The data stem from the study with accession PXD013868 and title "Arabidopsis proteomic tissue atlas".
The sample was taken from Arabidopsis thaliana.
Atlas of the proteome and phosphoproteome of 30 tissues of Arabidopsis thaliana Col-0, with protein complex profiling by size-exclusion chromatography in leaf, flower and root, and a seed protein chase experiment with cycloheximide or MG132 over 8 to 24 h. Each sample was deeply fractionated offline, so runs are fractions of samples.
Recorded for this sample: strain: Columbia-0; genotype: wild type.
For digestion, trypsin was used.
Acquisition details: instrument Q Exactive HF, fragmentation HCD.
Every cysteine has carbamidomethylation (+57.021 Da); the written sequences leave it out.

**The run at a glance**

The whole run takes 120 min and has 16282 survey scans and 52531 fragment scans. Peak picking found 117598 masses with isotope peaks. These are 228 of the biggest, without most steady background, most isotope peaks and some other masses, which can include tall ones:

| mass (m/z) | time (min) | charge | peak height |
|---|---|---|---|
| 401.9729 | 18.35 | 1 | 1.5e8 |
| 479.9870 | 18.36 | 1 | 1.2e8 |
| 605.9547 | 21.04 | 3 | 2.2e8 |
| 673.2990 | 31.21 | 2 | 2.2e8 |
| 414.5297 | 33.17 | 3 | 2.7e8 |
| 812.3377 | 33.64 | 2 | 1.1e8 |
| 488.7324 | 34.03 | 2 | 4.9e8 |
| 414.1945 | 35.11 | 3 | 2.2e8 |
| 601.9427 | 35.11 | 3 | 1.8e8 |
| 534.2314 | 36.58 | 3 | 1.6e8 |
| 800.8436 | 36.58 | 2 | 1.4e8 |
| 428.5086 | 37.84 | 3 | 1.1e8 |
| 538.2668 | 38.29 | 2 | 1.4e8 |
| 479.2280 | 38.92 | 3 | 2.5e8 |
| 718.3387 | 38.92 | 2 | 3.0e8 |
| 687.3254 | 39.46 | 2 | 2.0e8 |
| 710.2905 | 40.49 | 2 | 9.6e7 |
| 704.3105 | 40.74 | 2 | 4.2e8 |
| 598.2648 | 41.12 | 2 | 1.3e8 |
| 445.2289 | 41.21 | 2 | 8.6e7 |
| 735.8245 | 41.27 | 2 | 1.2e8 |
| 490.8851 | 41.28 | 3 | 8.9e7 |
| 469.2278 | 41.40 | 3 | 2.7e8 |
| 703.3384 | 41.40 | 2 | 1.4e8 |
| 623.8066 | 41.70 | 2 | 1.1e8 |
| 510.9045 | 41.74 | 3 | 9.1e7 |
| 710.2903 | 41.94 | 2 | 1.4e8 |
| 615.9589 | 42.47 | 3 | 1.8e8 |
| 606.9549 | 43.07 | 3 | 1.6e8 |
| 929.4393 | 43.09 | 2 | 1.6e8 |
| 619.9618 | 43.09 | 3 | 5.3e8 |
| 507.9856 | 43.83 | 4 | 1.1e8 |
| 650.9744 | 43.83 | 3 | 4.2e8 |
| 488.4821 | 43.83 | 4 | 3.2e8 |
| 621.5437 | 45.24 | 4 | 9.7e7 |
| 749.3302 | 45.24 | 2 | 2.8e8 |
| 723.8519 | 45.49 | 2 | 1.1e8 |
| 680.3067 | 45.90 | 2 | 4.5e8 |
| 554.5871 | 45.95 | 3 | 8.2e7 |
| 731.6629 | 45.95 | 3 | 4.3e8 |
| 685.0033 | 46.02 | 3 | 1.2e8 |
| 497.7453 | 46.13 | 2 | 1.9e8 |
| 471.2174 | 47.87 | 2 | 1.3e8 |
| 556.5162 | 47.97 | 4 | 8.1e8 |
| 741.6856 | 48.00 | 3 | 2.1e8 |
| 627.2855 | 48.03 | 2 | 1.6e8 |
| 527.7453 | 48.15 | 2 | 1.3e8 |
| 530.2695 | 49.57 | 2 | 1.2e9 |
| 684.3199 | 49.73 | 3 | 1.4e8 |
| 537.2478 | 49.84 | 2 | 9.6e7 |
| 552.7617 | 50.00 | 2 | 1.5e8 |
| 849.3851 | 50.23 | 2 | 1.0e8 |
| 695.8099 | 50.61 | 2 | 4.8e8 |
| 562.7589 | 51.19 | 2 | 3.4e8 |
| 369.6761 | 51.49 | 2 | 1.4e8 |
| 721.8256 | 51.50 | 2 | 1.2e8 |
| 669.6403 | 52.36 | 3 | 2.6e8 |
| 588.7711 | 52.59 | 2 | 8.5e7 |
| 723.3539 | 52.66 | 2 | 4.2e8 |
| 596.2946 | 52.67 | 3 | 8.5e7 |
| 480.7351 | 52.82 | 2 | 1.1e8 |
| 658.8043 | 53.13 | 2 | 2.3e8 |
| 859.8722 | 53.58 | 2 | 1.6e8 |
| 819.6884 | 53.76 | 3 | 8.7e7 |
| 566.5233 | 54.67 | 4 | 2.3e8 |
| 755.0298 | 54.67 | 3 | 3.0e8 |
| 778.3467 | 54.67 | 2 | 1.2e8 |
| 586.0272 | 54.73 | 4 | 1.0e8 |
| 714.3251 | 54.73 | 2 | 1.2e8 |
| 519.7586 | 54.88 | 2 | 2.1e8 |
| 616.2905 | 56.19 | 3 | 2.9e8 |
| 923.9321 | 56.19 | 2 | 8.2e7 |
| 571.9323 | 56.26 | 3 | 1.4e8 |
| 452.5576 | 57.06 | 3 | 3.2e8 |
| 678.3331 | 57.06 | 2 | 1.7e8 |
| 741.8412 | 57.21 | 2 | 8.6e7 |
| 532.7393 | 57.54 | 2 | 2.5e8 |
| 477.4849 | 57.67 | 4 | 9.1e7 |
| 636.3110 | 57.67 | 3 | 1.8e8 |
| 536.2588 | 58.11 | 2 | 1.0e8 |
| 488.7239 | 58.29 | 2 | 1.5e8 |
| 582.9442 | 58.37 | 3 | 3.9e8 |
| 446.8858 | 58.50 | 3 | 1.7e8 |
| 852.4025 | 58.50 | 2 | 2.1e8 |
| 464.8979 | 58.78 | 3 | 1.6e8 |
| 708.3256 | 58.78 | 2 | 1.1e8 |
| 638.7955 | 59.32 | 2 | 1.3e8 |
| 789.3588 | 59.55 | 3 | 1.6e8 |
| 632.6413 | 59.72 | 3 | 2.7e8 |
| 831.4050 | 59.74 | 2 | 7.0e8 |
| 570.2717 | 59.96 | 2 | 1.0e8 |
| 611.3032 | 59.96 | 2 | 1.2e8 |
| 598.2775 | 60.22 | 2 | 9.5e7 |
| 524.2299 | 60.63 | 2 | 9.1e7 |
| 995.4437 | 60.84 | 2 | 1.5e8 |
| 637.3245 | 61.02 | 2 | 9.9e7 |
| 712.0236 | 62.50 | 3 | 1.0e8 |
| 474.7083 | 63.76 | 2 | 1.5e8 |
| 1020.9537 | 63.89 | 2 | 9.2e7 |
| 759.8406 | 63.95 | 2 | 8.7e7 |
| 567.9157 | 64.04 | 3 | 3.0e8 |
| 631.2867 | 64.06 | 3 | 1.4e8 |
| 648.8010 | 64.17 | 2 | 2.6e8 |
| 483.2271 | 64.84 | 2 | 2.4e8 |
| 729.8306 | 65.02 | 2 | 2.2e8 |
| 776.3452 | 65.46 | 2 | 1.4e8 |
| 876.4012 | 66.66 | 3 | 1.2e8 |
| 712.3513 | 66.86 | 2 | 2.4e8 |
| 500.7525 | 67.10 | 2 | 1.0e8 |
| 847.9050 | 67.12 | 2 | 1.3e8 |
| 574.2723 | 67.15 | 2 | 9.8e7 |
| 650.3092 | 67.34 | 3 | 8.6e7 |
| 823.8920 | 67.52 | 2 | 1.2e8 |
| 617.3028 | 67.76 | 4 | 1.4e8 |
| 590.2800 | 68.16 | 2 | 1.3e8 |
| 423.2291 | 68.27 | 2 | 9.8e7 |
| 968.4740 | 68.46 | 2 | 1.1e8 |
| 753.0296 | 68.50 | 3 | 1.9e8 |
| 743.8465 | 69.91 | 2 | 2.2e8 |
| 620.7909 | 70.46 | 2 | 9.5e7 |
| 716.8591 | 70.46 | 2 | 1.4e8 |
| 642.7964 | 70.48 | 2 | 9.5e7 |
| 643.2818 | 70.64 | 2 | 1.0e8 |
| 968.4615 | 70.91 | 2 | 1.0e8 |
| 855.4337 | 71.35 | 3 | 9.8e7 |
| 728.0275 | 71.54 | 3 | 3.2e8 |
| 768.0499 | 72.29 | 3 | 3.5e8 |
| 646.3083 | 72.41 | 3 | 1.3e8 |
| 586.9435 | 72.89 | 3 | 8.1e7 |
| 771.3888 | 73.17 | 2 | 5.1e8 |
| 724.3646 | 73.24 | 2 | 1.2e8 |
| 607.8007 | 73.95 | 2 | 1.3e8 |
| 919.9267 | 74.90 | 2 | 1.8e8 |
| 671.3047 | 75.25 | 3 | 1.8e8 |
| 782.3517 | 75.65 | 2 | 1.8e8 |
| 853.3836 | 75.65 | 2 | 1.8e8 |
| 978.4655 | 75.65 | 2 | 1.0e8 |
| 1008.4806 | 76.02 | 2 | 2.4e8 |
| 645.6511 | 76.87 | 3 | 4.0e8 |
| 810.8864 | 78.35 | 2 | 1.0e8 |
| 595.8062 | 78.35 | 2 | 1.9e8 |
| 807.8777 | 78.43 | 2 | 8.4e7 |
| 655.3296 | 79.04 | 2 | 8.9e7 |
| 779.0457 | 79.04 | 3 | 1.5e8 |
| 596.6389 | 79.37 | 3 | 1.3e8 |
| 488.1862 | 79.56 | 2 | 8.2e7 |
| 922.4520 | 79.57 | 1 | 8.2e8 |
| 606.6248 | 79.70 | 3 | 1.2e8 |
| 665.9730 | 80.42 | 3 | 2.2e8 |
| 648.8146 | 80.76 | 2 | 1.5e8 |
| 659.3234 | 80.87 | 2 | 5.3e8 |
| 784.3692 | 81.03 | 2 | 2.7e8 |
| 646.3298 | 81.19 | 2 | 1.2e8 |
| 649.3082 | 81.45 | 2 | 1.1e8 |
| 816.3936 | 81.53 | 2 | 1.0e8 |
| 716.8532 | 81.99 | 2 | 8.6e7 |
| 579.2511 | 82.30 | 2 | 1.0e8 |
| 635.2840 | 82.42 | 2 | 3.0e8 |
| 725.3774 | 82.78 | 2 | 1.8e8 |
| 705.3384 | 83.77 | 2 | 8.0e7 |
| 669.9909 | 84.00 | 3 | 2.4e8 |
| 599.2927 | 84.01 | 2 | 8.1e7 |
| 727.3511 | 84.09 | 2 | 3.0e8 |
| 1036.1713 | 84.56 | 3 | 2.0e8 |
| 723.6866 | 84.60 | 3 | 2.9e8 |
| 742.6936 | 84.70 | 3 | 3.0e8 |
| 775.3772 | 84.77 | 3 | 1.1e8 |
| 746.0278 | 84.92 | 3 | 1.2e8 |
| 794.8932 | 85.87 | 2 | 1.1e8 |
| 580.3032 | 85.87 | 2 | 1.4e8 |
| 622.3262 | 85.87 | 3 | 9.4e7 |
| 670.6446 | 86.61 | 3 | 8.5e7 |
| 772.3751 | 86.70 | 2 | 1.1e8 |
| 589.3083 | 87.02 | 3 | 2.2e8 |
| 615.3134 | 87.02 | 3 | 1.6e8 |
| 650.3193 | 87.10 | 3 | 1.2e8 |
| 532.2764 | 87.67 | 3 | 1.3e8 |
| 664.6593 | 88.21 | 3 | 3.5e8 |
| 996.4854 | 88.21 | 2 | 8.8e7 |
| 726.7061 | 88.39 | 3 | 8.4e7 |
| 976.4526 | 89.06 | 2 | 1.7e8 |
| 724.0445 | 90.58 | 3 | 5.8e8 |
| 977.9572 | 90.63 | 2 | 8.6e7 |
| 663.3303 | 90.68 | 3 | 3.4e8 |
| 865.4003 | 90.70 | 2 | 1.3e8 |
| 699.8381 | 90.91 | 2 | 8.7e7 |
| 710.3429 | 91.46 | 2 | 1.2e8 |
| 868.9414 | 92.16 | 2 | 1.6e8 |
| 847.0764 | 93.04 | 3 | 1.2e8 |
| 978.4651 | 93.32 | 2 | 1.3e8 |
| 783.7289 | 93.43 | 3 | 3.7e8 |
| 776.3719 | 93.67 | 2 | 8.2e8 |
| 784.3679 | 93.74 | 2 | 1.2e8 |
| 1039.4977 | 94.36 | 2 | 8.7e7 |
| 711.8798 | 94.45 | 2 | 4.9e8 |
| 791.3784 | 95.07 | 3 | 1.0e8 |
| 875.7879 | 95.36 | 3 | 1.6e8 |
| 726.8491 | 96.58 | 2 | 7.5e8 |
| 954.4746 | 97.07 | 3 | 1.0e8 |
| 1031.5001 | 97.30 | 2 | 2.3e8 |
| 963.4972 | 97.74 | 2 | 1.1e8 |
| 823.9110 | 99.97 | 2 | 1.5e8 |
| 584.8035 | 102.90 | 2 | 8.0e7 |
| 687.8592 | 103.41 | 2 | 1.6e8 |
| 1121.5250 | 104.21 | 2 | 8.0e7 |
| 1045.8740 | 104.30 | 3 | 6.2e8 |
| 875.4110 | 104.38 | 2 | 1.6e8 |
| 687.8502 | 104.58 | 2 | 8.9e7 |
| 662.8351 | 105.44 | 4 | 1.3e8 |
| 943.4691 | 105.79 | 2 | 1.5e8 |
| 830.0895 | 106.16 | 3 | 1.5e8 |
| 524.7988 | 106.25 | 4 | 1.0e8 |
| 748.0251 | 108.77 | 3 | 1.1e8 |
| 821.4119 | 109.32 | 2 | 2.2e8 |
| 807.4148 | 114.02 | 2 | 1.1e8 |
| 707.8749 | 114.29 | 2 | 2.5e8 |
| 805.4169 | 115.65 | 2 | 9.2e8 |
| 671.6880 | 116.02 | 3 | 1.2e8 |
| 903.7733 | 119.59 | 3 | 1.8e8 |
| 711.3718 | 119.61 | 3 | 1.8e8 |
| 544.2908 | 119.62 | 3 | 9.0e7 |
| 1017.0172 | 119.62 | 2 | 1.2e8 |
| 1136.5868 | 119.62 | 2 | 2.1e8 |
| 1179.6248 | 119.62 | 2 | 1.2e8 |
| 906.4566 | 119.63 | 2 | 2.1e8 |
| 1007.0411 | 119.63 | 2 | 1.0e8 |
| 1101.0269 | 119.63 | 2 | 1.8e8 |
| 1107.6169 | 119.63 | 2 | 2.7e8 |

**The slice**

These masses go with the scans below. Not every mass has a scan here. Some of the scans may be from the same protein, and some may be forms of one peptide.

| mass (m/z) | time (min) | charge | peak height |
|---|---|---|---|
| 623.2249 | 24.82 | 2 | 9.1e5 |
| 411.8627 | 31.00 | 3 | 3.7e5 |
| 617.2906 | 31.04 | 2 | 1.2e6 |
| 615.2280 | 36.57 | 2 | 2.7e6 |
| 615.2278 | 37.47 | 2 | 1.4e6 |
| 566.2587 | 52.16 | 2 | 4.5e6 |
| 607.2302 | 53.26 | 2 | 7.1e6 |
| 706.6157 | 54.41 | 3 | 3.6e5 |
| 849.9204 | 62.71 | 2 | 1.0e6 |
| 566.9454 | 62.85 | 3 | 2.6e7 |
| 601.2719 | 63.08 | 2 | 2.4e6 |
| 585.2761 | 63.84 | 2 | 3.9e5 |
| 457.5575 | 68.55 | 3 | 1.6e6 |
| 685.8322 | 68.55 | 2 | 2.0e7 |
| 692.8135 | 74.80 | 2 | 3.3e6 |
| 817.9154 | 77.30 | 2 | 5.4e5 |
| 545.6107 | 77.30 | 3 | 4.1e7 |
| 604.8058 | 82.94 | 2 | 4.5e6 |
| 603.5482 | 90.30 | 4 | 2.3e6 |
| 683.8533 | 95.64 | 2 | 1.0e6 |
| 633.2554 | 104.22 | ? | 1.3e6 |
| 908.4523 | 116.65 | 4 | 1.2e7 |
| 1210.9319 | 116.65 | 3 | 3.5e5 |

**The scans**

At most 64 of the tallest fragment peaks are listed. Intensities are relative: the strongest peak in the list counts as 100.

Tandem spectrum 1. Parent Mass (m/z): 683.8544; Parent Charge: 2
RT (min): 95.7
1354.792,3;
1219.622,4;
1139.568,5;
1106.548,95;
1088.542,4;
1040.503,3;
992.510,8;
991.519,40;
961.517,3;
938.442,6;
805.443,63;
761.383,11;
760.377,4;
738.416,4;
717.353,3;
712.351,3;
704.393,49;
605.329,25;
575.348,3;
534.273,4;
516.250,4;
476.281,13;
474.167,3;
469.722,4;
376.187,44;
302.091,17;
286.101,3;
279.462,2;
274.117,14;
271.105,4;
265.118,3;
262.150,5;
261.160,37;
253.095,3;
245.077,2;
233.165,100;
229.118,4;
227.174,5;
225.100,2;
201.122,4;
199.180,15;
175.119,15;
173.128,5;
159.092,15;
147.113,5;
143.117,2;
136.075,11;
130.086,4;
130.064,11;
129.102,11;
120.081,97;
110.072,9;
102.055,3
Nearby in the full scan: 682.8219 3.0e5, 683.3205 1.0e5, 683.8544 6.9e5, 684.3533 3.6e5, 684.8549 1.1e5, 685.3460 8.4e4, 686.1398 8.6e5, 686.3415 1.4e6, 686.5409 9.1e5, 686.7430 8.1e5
Proposed peptide: FLDWTVETLSR
Estimated confidence: 99%
Explained peaks:
175.119	y1+ +R
262.150	y2+ +S
476.281	y4+ +TL
605.329	y5+ +E
704.393	y6+ +V
805.443	y7+ +T
991.519	y8+ +W
1106.548	y9+ +D
1219.622	y10+ +L
261.160	b2+ +FL
376.187	b3+ +D
1088.542	y9-H2O+
233.165	a2+
173.128	int. TV-CO
201.122	int. TV
229.118	int. LD
102.055	immonium E
120.081	immonium F
159.092	immonium W

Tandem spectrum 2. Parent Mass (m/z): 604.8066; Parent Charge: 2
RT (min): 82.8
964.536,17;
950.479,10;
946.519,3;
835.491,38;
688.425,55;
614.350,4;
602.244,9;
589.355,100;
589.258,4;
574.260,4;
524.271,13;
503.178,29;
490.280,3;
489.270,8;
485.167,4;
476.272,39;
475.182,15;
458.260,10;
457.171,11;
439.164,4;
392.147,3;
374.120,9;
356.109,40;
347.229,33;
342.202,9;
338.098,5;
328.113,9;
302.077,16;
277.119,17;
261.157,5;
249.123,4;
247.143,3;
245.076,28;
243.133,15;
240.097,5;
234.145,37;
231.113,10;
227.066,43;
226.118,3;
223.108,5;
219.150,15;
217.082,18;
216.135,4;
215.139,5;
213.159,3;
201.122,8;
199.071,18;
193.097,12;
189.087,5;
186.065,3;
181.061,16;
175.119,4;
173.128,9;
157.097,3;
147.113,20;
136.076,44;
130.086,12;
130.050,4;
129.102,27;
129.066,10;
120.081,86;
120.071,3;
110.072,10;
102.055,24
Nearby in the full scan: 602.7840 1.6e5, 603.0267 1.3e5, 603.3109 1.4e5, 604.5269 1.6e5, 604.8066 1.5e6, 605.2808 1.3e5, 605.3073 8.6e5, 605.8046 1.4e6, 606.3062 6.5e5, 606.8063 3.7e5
Proposed peptide: EDEFVLELSK
Estimated confidence: 99%
Explained peaks:
147.113	y1+ +K
234.145	y2+ +S
347.229	y3+ +L
476.272	y4+ +E
589.355	y5+ +L
688.425	y6+ +V
835.491	y7+ +F
964.536	y8+ +E
245.076	b2+ +ED
374.120	b3+ +E
129.102	y1-H2O+
130.086	y1-NH3+
216.135	y2-H2O+
458.260	y4-H2O+
946.519	y8-H2O+
227.066	b2-H2O+
356.109	b3-H2O+
503.178	b4-H2O+
602.244	b5-H2O+
102.055	a1+
217.082	a2+
173.128	int. LS-CO
201.122	int. LS
213.159	int. VL
215.139	int. LE-CO
219.150	int. FV-CO
243.133	int. LE
247.143	int. FV
249.123	int. EF-CO
277.119	int. EF
342.202	int. VLE
392.147	int. DEF
489.270	int. EFVL
120.081	immonium F

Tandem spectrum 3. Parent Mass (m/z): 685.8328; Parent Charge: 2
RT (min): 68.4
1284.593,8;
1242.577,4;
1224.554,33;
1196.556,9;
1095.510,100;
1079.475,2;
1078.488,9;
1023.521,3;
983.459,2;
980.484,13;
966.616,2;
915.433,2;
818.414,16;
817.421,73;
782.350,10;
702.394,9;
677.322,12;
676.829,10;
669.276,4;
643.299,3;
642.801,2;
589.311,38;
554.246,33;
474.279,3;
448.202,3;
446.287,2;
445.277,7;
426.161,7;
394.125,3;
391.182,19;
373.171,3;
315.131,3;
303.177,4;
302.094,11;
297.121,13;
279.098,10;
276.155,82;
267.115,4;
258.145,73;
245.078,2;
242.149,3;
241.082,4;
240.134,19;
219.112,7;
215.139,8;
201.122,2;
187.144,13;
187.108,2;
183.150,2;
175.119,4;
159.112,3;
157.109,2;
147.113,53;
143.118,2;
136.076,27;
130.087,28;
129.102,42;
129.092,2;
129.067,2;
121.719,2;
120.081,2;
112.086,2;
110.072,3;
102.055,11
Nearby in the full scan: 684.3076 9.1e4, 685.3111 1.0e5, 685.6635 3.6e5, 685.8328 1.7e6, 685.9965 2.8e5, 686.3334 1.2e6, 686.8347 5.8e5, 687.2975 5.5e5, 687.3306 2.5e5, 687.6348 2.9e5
Proposed peptide: RIGFDLDYDEK
Estimated confidence: 99%
Explained peaks:
147.113	y1+ +K
276.155	y2+ +E
391.182	y3+ +D
554.246	y4+ +Y
669.276	y5+ +D
782.350	y6+ +L
474.279	b4+
589.311	b5+ +D
702.394	b6+ +L
817.421	b7+ +D
980.484	b8+ +Y
1095.510	b9+ +D
1224.554	b10+ +E
129.102	y1-H2O+
130.087	y1-NH3+
258.145	y2-H2O+
373.171	y3-H2O+
1196.556	y10-H2O+
1078.488	b9-NH3+
446.287	a4+
676.829	precursor-H2O++
677.322	precursor-NH3++
245.078	int. DE
279.098	int. DY
394.125	int. DYD
102.055	immonium E
112.086	immonium R-NH3
120.081	immonium F
136.076	immonium Y

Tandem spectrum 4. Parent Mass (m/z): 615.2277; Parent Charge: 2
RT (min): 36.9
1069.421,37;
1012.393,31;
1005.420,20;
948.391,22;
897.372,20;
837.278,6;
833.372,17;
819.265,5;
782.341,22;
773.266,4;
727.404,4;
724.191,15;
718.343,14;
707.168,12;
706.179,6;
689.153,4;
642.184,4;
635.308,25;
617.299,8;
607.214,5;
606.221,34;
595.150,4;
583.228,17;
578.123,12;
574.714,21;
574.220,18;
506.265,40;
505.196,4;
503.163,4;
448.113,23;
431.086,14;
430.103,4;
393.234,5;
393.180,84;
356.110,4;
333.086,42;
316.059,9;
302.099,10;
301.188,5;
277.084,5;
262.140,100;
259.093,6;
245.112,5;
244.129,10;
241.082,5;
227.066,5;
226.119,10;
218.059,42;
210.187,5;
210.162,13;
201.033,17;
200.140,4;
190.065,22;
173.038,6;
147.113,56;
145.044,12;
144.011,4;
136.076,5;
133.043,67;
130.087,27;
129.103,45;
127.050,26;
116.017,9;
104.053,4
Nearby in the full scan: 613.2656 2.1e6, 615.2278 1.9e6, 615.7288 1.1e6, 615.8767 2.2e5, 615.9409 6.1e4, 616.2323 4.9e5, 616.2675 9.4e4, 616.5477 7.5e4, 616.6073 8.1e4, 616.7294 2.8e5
Proposed peptide: CGDDM[Oxidation]ELMDK
Estimated confidence: 99%
Explained peaks:
147.113	y1+ +K
262.140	y2+ +D
393.180	y3+ +M
506.265	y4+ +L
635.308	y5+ +E
782.341	y6+ +M[Oxidation]
897.372	y7+ +D
1012.393	y8+ +D
1069.421	y9+ +G
218.059	b2+ +CG
333.086	b3+ +D
448.113	b4+ +D
595.150	b5+ +M[Oxidation]
724.191	b6+ +E
837.278	b7+ +L
129.103	y1-H2O+
130.087	y1-NH3+
244.129	y2-H2O+
245.112	y2-NH3+
617.299	y5-H2O+
718.343	y6-CH4SO+
833.372	y7-CH4SO+
948.391	y8-CH4SO+
1005.420	y9-CH4SO+
430.103	b4-H2O+
706.179	b6-H2O+
819.265	b7-H2O+
133.043	a1+
190.065	a2+
583.228	precursor-CH4SO++
606.221	precursor-H2O++
277.084	int. M[Oxidation]E
505.196	int. DM[Oxidation]EL
104.053	immonium M

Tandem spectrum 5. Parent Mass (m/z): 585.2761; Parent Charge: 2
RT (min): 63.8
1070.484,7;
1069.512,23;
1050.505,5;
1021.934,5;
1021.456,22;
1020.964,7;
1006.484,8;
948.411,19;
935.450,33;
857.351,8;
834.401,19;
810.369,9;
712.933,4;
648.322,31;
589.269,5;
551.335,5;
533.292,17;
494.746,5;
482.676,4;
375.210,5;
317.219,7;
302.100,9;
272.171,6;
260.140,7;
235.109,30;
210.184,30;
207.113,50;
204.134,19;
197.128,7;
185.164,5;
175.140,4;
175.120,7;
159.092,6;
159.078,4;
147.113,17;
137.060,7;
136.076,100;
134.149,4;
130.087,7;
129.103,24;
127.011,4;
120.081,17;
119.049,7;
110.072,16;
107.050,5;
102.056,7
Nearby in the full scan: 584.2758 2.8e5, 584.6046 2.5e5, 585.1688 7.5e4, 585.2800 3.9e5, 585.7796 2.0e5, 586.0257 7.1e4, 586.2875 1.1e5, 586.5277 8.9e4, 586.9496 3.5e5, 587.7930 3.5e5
Proposed peptide: YATWDSELGK
Estimated confidence: 99%
Explained peaks:
147.113	y1+ +K
204.134	y2+ +G
317.219	y3+ +L
533.292	y5+ +SE
648.322	y6+ +D
834.401	y7+ +W
935.450	y8+ +T
1006.484	y9+ +A
235.109	b2+ +YA
129.103	y1-H2O+
130.087	y1-NH3+
494.746	y9-H2O++
948.411	b8-H2O+
207.113	a2+
102.056	immonium E
136.076	immonium Y
159.092	immonium W

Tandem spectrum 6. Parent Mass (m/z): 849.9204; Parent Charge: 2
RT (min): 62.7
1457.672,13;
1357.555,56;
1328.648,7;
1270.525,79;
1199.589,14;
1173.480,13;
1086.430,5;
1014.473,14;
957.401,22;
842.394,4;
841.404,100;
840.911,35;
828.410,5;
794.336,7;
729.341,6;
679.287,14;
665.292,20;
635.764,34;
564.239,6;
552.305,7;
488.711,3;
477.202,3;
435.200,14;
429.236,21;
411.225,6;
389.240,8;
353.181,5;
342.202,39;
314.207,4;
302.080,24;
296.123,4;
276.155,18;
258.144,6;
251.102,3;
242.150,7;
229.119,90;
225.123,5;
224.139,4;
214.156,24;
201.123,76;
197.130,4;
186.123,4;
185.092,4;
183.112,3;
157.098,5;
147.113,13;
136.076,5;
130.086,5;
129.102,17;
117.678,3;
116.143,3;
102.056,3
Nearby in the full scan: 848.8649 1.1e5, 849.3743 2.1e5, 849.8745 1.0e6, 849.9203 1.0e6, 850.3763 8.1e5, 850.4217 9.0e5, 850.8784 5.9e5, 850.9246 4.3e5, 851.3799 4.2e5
Proposed peptide: QIEEGKADFEYLEK
Estimated confidence: 90%
Explained peaks:
147.113	y1+ +K
276.155	y2+ +E
389.240	y3+ +L
552.305	y4+ +Y
828.410	y6+ +FE
1014.473	y8+ +AD
1199.589	y10+ +GK
1328.648	y11+ +E
1457.672	y12+ +E
729.341	y12++
242.150	b2+ +QI
129.102	y1-H2O+
130.086	y1-NH3+
258.144	y2-H2O+
224.139	b2-H2O+
225.123	b2-NH3+
353.181	b3-H2O+
214.156	a2+
840.911	precursor-H2O++
841.404	precursor-NH3++
102.056	immonium E
136.076	immonium Y
Probable co-eluting peptide: DLISPSEYETECQK/2 at m/z 849.88, with b2+ 229.119, b3+ 342.202, b4+ 429.236, y3+ 435.200, y5+ 665.292, y6+ 794.336, y7+ 957.401, y10+ 1270.525, y11+ 1357.555

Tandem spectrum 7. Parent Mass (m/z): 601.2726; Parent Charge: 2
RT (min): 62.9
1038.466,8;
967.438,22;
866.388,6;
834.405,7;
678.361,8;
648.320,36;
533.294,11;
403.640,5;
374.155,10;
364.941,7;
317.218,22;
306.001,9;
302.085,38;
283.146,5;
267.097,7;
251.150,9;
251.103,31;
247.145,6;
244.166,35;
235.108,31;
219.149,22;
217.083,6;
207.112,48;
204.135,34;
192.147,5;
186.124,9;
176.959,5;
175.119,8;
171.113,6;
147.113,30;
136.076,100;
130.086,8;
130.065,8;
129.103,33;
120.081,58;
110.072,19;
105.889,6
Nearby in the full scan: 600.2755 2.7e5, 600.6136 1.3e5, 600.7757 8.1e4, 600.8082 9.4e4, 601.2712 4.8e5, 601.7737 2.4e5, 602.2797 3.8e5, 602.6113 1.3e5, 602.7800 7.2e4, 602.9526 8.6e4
Relative to scan 5, the neutral mass is about 31.99 Da heavier. Recurring here: that scan's b2+, y1+, y2+, y3+, y5+ and y6+. Moved by the same mass: that scan's y7+ to 866.388, y8+ to 967.438, y9+ to 1038.466.
Proposed peptide: YATW[Dioxidation]DSELGK
Estimated confidence: 90%
Explained peaks:
147.113	y1+ +K
204.135	y2+ +G
317.218	y3+ +L
533.294	y5+ +SE
648.320	y6+ +D
866.388	y7+ +W[Dioxidation]
967.438	y8+ +T
1038.466	y9+ +A
235.108	b2+ +YA
129.103	y1-H2O+
130.086	y1-NH3+
186.124	y2-H2O+
207.112	a2+
171.113	int. LG
217.083	int. SE
136.076	immonium Y

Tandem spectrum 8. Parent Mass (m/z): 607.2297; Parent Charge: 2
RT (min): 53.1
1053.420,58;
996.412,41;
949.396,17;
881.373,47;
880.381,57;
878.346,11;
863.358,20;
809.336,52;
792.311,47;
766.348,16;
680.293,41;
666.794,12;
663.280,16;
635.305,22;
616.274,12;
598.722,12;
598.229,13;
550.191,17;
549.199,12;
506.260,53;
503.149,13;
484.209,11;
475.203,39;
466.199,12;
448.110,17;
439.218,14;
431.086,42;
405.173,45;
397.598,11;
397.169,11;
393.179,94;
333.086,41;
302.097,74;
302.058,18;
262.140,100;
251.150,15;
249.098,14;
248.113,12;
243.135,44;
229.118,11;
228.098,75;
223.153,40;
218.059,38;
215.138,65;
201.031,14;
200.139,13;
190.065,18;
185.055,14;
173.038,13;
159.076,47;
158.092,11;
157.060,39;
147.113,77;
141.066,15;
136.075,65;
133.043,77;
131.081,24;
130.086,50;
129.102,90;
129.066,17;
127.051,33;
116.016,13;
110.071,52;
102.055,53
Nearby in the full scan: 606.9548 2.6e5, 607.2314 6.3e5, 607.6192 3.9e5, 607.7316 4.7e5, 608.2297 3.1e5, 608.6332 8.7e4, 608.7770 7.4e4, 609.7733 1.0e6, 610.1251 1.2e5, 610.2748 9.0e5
Against scan 4, the neutral mass is about 16.00 Da lighter. The peaks in common include scan 4's b2+, b3+, b4+, y1+, y2+, y3+, y4+ and y5+. Moved by the same mass: scan 4's y6+ to 766.348, y7+ to 881.373, y9+ to 1053.420.
Proposed peptide: CGDDMELMDK
Estimated confidence: 99%
Explained peaks:
147.113	y1+ +K
262.140	y2+ +D
393.179	y3+ +M
506.260	y4+ +L
635.305	y5+ +E
766.348	y6+ +M
881.373	y7+ +D
1053.420	y9+ +GD
218.059	b2+ +CG
333.086	b3+ +D
448.110	b4+ +D
129.102	y1-H2O+
130.086	y1-NH3+
863.358	y7-H2O+
133.043	a1+
190.065	a2+
598.229	precursor-H2O++
598.722	precursor-NH3++
102.055	immonium E

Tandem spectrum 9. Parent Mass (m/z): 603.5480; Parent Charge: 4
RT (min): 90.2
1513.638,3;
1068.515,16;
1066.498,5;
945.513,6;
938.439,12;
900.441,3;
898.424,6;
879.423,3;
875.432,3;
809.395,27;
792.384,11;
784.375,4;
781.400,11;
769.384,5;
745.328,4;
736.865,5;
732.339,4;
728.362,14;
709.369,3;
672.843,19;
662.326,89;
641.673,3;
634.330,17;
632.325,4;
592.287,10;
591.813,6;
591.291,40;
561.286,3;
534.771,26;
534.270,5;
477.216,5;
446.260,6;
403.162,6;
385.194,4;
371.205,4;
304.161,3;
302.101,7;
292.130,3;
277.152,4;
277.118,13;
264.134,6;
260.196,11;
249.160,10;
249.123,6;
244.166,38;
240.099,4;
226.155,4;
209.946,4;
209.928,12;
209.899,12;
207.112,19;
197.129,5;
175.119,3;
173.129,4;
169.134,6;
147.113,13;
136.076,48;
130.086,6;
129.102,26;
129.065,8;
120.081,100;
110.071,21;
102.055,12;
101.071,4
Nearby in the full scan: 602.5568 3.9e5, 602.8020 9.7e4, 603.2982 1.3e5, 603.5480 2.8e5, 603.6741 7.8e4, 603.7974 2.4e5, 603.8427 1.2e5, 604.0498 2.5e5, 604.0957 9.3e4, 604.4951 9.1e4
Proposed peptide: RDVYGAFEQYLGLEHADTTPK with an M+1 precursor
Estimated confidence: 99%
Explained peaks:
147.113	y1+ +K
244.166	y2+ +P
446.260	y4+ +TT
561.286	y5+ +D
632.325	y6+ +A
769.384	y7+ +H
385.194	y7++
898.424	y8+ +E
1068.515	y10+ +GL
534.771	y10++
672.843	y12++ +YL
736.865	y13++ +Q
371.205	b3+ +RDV
534.270	b4+ +Y
591.291	b5+ +G
662.326	b6+ +A
809.395	b7+ +F
938.439	b8+ +E
1066.498	b9+ +Q
129.102	y1-H2O+
130.086	y1-NH3+
226.155	y2-H2O+
728.362	y13-NH3++
792.384	y14-H2O++
634.330	a6+
781.400	a7+
129.065	int. GA
249.123	int. FE-CO
249.160	int. YL-CO
264.134	int. QY-CO
277.118	int. FE
277.152	int. YL
292.130	int. QY
101.071	immonium Q
102.055	immonium E
110.071	immonium H
120.081	immonium F
136.076	immonium Y

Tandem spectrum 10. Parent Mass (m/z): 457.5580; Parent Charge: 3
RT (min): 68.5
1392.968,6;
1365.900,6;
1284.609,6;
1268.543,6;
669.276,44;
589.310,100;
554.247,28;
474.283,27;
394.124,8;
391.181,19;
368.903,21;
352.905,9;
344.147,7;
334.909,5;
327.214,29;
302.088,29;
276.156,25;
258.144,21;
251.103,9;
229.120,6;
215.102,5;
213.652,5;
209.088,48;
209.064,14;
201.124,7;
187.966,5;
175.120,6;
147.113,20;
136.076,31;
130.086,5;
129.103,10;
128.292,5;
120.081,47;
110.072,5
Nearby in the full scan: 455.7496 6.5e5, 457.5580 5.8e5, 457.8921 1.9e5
Same neutral mass as scan 3, in a different charge state and at about the same time. Shared peaks include that scan's b4+, b5+, y1+, y2+, y3+, y4+ and y5+.
Proposed peptide: RIGFDLDYDEK
Estimated confidence: 99%
Explained peaks:
147.113	y1+ +K
276.156	y2+ +E
391.181	y3+ +D
554.247	y4+ +Y
669.276	y5+ +D
327.214	b3+ +RIG
474.283	b4+ +F
589.310	b5+ +D
129.103	y1-H2O+
130.086	y1-NH3+
258.144	y2-H2O+
201.124	int. DL-CO
229.120	int. DL
344.147	int. DLD
394.124	int. DYD
120.081	immonium F
136.076	immonium Y

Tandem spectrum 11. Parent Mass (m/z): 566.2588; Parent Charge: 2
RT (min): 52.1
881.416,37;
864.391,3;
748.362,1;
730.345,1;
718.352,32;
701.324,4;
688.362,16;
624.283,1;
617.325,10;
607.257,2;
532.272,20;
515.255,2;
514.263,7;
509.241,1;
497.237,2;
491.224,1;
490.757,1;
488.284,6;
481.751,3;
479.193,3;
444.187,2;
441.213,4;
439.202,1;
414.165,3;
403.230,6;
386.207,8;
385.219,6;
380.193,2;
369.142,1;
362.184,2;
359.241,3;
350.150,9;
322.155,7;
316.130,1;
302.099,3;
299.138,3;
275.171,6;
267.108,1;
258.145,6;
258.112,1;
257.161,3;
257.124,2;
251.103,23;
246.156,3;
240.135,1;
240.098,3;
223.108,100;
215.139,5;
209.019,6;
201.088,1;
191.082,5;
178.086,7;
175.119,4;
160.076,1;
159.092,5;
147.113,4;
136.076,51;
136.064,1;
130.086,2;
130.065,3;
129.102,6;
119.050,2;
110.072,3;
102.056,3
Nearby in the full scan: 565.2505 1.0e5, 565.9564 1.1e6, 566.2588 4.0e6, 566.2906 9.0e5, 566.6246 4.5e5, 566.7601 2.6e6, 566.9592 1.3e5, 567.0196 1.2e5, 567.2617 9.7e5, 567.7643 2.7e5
Proposed peptide: SYYWEQQK
Estimated confidence: 99%
Explained peaks:
147.113	y1+ +K
275.171	y2+ +Q
403.230	y3+ +Q
532.272	y4+ +E
718.352	y5+ +W
881.416	y6+ +Y
441.213	y6++
251.103	b2+ +SY
414.165	b3+ +Y
129.102	y1-H2O+
130.086	y1-NH3+
257.161	y2-H2O+
258.145	y2-NH3+
385.219	y3-H2O+
386.207	y3-NH3+
514.263	y4-H2O+
701.324	y5-NH3+
864.391	y6-NH3+
223.108	a2+
257.124	int. QQ
316.130	int. WE
322.155	int. YW-CO
350.150	int. YW
444.187	int. WEQ
479.193	int. YWE
102.056	immonium E
136.076	immonium Y
159.092	immonium W
Probable co-eluting peptide: ELHEKEEIAEEIAR/3 at m/z 565.96, with y1+ 175.119, y2+ 246.156, y3+ 359.241, b3+ 380.193, y4+ 488.284, y5+ 617.325, y6+ 688.362

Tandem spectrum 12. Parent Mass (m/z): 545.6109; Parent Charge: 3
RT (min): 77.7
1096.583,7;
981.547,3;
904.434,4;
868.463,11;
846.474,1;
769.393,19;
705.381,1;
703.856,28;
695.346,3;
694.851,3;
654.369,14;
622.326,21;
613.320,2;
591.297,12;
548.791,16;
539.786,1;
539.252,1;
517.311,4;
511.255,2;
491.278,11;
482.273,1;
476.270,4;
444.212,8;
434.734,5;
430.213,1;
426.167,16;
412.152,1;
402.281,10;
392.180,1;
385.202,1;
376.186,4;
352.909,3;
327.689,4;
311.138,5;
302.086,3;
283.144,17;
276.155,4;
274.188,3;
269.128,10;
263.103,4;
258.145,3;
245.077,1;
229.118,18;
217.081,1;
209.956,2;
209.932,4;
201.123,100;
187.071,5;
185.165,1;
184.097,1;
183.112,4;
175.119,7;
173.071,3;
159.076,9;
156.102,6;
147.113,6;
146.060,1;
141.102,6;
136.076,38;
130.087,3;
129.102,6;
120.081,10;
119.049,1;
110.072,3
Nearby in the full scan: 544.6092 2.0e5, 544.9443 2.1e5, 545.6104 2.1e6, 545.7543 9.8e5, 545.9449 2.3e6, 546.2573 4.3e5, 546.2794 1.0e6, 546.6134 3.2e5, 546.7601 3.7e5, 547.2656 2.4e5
Proposed peptide: DIYFDLVDHDKVR
Estimated confidence: 99%
Explained peaks:
175.119	y1+ +R
274.188	y2+ +V
402.281	y3+ +K
517.311	y4+ +D
654.369	y5+ +H
327.689	y5++
769.393	y6+ +D
385.202	y6++
868.463	y7+ +V
434.734	y7++
981.547	y8+ +L
491.278	y8++
1096.583	y9+ +D
548.791	y9++
622.326	y10++ +F
703.856	y11++ +Y
229.118	b2+ +DI
392.180	b3+ +Y
539.252	b4+ +F
482.273	y8-H2O++
539.786	y9-H2O++
613.320	y10-H2O++
694.851	y11-H2O++
695.346	y11-NH3++
201.123	a2+
511.255	a4+
263.103	int. FD
283.144	int. YF-CO
311.138	int. YF
376.186	int. FDL
426.167	int. YFD
110.072	immonium H
120.081	immonium F
136.076	immonium Y

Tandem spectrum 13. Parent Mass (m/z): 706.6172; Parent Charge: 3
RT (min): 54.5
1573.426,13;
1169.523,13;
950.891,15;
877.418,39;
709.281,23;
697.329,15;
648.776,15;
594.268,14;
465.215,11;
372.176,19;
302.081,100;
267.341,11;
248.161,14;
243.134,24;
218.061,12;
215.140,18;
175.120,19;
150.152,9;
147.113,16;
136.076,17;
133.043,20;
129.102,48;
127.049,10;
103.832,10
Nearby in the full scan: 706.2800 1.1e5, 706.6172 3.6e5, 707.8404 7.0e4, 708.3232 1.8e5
Proposed peptide: CGDDMELMDKNVDEGCTK with an M+1 precursor
Estimated confidence: 90%
Explained peaks:
147.113	y1+ +K
248.161	y2+ +T
465.215	y4+ +GC
709.281	y6+ +DE
648.776	y11++
218.061	b2+ +CG
129.102	y1-H2O+
133.043	a1+

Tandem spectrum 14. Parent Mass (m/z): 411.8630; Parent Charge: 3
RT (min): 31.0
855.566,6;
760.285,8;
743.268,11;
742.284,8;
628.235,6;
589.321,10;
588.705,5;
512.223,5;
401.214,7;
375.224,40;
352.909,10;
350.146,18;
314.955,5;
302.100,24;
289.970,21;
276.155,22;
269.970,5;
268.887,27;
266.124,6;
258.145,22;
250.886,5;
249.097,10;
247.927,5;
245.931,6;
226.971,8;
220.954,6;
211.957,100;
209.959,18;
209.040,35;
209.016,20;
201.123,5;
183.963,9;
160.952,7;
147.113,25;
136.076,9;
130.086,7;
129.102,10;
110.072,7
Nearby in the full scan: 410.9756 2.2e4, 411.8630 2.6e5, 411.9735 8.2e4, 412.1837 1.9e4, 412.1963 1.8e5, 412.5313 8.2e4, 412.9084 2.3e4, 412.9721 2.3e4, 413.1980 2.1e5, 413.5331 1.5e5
Proposed peptide: QHTYDDVVEK
Estimated confidence: 99%
Explained peaks:
147.113	y1+ +K
276.155	y2+ +E
375.224	y3+ +V
589.321	y5+ +DV
266.124	b2+ +QH
760.285	b6+
129.102	y1-H2O+
130.086	y1-NH3+
258.145	y2-H2O+
249.097	b2-NH3+
350.146	b3-NH3+
512.223	b4-H2O+
628.235	b5-NH3+
742.284	b6-H2O+
743.268	b6-NH3+
110.072	immonium H
136.076	immonium Y

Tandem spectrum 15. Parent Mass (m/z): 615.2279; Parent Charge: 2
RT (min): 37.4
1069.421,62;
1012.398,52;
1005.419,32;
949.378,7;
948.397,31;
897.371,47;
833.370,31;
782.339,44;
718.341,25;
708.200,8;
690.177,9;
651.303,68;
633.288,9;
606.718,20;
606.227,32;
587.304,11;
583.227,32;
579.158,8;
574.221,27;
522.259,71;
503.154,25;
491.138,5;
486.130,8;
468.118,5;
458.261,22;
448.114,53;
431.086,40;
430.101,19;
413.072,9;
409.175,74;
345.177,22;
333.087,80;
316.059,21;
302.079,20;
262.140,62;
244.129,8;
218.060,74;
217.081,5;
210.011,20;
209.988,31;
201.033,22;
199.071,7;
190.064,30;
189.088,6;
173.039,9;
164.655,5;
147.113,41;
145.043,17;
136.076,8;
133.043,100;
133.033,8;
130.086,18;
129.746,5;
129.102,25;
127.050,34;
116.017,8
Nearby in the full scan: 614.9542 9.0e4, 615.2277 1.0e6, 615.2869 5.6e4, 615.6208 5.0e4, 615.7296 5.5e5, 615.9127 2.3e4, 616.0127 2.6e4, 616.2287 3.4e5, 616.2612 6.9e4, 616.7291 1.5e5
Same precursor as scan 4. A modification may sit on another residue here, which would move the fragments between the two sites. Shared peaks include scan 4's b3+, b4+, y1+, y2+, y6+, y7+, y8+ and y9+.
Proposed peptide: CGDDMELM[Oxidation]DK
Estimated confidence: 99%
Explained peaks:
147.113	y1+ +K
262.140	y2+ +D
409.175	y3+ +M[Oxidation]
522.259	y4+ +L
651.303	y5+ +E
782.339	y6+ +M
897.371	y7+ +D
1012.398	y8+ +D
1069.421	y9+ +G
218.060	b2+ +CG
333.087	b3+ +D
448.114	b4+ +D
579.158	b5+ +M
708.200	b6+ +E
129.102	y1-H2O+
130.086	y1-NH3+
244.129	y2-H2O+
345.177	y3-CH4SO+
458.261	y4-CH4SO+
587.304	y5-CH4SO+
633.288	y5-H2O+
718.341	y6-CH4SO+
833.370	y7-CH4SO+
948.397	y8-CH4SO+
1005.419	y9-CH4SO+
430.101	b4-H2O+
133.043	a1+
190.064	a2+
583.227	precursor-CH4SO++
606.227	precursor-H2O++
606.718	precursor-NH3++

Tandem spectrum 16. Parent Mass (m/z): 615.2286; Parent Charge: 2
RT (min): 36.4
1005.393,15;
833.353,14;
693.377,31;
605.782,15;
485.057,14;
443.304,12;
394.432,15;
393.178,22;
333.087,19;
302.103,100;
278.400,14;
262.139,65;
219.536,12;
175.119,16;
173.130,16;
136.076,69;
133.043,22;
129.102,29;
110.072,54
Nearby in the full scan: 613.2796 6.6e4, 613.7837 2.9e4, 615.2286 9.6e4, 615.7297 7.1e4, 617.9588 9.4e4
The same precursor as scan 4. Recurring here: scan 4's b3+, y2+ and y3+.
Proposed peptide: CGDDM[Oxidation]ELMDK
Estimated confidence: 85%
Explained peaks:
262.139	y2+ +DK
393.178	y3+ +M
333.087	b3+ +CGD
129.102	y1-H2O+
133.043	a1+

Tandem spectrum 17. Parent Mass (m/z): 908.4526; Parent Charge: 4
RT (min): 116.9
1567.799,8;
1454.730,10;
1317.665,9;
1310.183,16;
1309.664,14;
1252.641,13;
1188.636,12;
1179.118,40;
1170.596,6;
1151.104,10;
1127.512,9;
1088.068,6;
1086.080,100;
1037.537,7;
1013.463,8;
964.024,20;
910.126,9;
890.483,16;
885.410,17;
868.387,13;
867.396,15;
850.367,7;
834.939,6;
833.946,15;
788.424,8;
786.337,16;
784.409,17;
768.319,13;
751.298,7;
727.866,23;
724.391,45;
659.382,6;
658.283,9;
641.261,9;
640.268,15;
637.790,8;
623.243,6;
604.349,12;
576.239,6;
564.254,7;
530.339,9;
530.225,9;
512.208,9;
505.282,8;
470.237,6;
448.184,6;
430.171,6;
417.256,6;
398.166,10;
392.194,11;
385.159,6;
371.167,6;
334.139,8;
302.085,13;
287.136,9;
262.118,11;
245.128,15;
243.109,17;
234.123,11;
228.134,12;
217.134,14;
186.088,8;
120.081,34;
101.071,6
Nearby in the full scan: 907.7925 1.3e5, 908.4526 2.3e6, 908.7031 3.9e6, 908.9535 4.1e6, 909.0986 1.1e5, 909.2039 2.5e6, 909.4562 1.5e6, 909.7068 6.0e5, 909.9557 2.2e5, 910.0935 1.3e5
Proposed peptide: ETGQNQQVQNFGEPFFLVIHEGETLEEIKNR
Estimated confidence: 99%
Explained peaks:
417.256	y3+ +KNR
530.339	y4+ +I
659.382	y5+ +E
788.424	y6+ +E
1188.636	y10+
1317.665	y11+ +E
1454.730	y12+ +H
727.866	y12++
1567.799	y13+ +I
784.409	y13++
833.946	y14++ +V
890.483	y15++ +L
964.024	y16++ +F
1037.537	y17++ +F
1086.080	y18++ +P
724.391	y18+++
1179.118	y20++ +GE
1252.641	y21++ +F
1309.664	y22++ +N
530.225	b5+
658.283	b6+ +Q
786.337	b7+ +Q
885.410	b8+ +V
1013.463	b9+ +Q
1127.512	b10+ +N
1170.596	y10-H2O+
398.166	b4-H2O+
512.208	b5-H2O+
640.268	b6-H2O+
641.261	b6-NH3+
768.319	b7-H2O+
867.396	b8-H2O+
868.387	b8-NH3+
186.088	int. GQ
217.134	int. PF-CO
228.134	int. QV
234.123	int. NF-CO
243.109	int. QN
245.128	int. PF
262.118	int. NF
287.136	int. TGQ
334.139	int. FGE
371.167	int. QNQ
448.184	int. NFGE
470.237	int. NQQV
505.282	int. PFFL
604.349	int. PFFLV
101.071	immonium Q
120.081	immonium F

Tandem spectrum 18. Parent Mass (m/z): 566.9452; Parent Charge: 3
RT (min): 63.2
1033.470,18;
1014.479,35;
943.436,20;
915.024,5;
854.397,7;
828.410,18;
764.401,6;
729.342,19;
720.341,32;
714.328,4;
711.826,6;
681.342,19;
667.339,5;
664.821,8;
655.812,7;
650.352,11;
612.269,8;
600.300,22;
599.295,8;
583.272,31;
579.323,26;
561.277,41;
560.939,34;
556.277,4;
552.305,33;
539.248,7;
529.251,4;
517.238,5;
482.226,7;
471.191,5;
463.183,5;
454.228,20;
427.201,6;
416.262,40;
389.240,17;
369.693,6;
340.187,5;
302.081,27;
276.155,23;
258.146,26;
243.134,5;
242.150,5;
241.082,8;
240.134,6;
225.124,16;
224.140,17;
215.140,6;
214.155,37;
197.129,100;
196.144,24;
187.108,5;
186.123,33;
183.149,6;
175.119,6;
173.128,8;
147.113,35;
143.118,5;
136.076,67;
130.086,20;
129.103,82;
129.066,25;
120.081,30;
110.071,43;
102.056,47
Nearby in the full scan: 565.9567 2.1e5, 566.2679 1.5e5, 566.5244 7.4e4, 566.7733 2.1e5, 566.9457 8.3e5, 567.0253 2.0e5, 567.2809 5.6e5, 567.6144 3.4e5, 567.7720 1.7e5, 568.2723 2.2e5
Same neutral mass as scan 6, in a different charge state and at about the same time. The peaks in common include scan 6's b2+, y1+, y2+, y3+, y4+, y6+, y8+ and y12++.
Proposed peptide: QIEEGKADFEYLEK
Estimated confidence: 99%
Explained peaks:
147.113	y1+ +K
276.155	y2+ +E
389.240	y3+ +L
552.305	y4+ +Y
681.342	y5+ +E
828.410	y6+ +F
943.436	y7+ +D
1014.479	y8+ +A
600.300	y10++ +GK
664.821	y11++ +E
729.342	y12++ +E
242.150	b2+ +QI
129.103	y1-H2O+
130.086	y1-NH3+
258.146	y2-H2O+
655.812	y11-H2O++
720.341	y12-H2O++
224.140	b2-H2O+
225.124	b2-NH3+
482.226	b4-H2O+
539.248	b5-H2O+
667.339	b6-H2O+
369.693	b7-H2O++
854.397	b8-NH3+
427.201	b8-H2O++
214.155	a2+
560.939	precursor-H2O+++
561.277	precursor-NH3+++
186.123	int. GK
215.140	int. IE-CO
243.134	int. IE
463.183	int. ADFE
102.056	immonium E
120.081	immonium F
136.076	immonium Y

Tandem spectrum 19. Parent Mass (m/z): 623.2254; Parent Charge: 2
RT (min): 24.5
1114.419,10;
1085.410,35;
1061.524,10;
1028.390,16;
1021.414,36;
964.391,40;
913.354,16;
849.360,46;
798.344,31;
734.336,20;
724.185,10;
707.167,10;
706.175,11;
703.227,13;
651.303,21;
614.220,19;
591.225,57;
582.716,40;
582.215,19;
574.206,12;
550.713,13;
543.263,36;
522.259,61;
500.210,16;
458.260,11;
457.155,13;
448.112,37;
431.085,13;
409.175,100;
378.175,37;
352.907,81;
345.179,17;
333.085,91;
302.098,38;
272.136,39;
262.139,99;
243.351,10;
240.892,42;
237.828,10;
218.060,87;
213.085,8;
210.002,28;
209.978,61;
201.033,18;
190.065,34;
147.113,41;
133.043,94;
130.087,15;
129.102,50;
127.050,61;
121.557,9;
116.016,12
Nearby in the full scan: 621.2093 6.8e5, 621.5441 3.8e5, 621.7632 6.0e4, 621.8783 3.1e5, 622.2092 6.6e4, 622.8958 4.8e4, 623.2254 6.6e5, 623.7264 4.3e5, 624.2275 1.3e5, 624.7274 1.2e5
Against scan 16, the neutral mass is about 15.99 Da heavier. Recurring here: that scan's b3+ and y2+. Moved by the same mass: that scan's y3+ to 409.175.
Proposed peptide: CGDDM[Oxidation]ELM[Oxidation]DK
Estimated confidence: 99%
Explained peaks:
147.113	y1+ +K
262.139	y2+ +D
409.175	y3+ +M[Oxidation]
522.259	y4+ +L
651.303	y5+ +E
798.344	y6+ +M[Oxidation]
913.354	y7+ +D
1028.390	y8+ +D
1085.410	y9+ +G
218.060	b2+ +CG
333.085	b3+ +D
448.112	b4+ +D
724.185	b6+ +M[Oxidation]E
129.102	y1-H2O+
130.087	y1-NH3+
345.179	y3-CH4SO+
458.260	y4-CH4SO+
734.336	y6-CH4SO+
849.360	y7-CH4SO+
964.391	y8-CH4SO+
1021.414	y9-CH4SO+
706.175	b6-H2O+
133.043	a1+
190.065	a2+
591.225	precursor-CH4SO++
614.220	precursor-H2O++

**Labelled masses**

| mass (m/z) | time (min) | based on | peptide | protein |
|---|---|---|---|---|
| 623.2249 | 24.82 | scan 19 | CGDDM[Oxidation]ELM[Oxidation]DK | SYNC3 |
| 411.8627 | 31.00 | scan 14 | QHTYDDVVEK | UBP12 |
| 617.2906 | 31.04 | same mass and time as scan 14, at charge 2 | QHTYDDVVEK | UBP12 |
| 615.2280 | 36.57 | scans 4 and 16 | CGDDM[Oxidation]ELMDK | SYNC3 |
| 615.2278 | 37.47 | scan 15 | CGDDMELM[Oxidation]DK | SYNC3 |
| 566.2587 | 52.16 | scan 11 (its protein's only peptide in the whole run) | SYYWEQQK | Emb|CAB51351.1 (Q9FMP1) (rests on one peptide) |
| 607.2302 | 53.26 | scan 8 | CGDDMELMDK | SYNC3 |
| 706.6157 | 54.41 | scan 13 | CGDDMELMDKNVDEGCTK with an M+1 precursor | SYNC3 |
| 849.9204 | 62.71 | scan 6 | QIEEGKADFEYLEK | XYLA |
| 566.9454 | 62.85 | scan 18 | QIEEGKADFEYLEK | XYLA |
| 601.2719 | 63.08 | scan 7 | YATW[Dioxidation]DSELGK | XYLA |
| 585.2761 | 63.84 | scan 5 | YATWDSELGK | XYLA |
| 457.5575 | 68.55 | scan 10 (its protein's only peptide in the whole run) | RIGFDLDYDEK | CLPC1 (rests on one peptide) |
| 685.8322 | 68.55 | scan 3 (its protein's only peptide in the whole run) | RIGFDLDYDEK | CLPC1 (rests on one peptide) |
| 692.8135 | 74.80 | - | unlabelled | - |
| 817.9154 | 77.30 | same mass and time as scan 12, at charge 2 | DIYFDLVDHDKVR | UBP12 |
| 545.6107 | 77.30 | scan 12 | DIYFDLVDHDKVR | UBP12 |
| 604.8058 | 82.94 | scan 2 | EDEFVLELSK | UBP12 |
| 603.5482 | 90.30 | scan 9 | RDVYGAFEQYLGLEHADTTPK with an M+1 precursor | UBP12 |
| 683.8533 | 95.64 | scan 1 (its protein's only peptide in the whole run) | FLDWTVETLSR | hypothetical protein (A0A7G2ERY8) (rests on one peptide) |
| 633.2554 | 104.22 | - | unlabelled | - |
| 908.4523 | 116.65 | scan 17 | ETGQNQQVQNFGEPFFLVIHEGETLEEIKNR | UBP12 |
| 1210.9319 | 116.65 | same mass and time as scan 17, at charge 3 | ETGQNQQVQNFGEPFFLVIHEGETLEEIKNR | UBP12 |

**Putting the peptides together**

- Scans 2, 9, 12, 14 and 17: 5 peptides of Ubiquitin C-terminal hydrolase 12 (UBP12, Q9FPT1). These scans cover residues 585-597, 814-833, 1005-1035 and 1076-1096 of its 1116 residues.
- Scans 4, 8, 13, 15, 16 and 19: 2 peptides of Asparagine--tRNA ligase, cytoplasmic 3 (SYNC3, Q9SSK1). These scans cover residues 381-398 of its 571 residues.
- Scans 5, 6, 7 and 18: 2 peptides of Xylose isomerase (XYLA, Q9FKK7). These scans cover residues 428-451 of its 477 residues.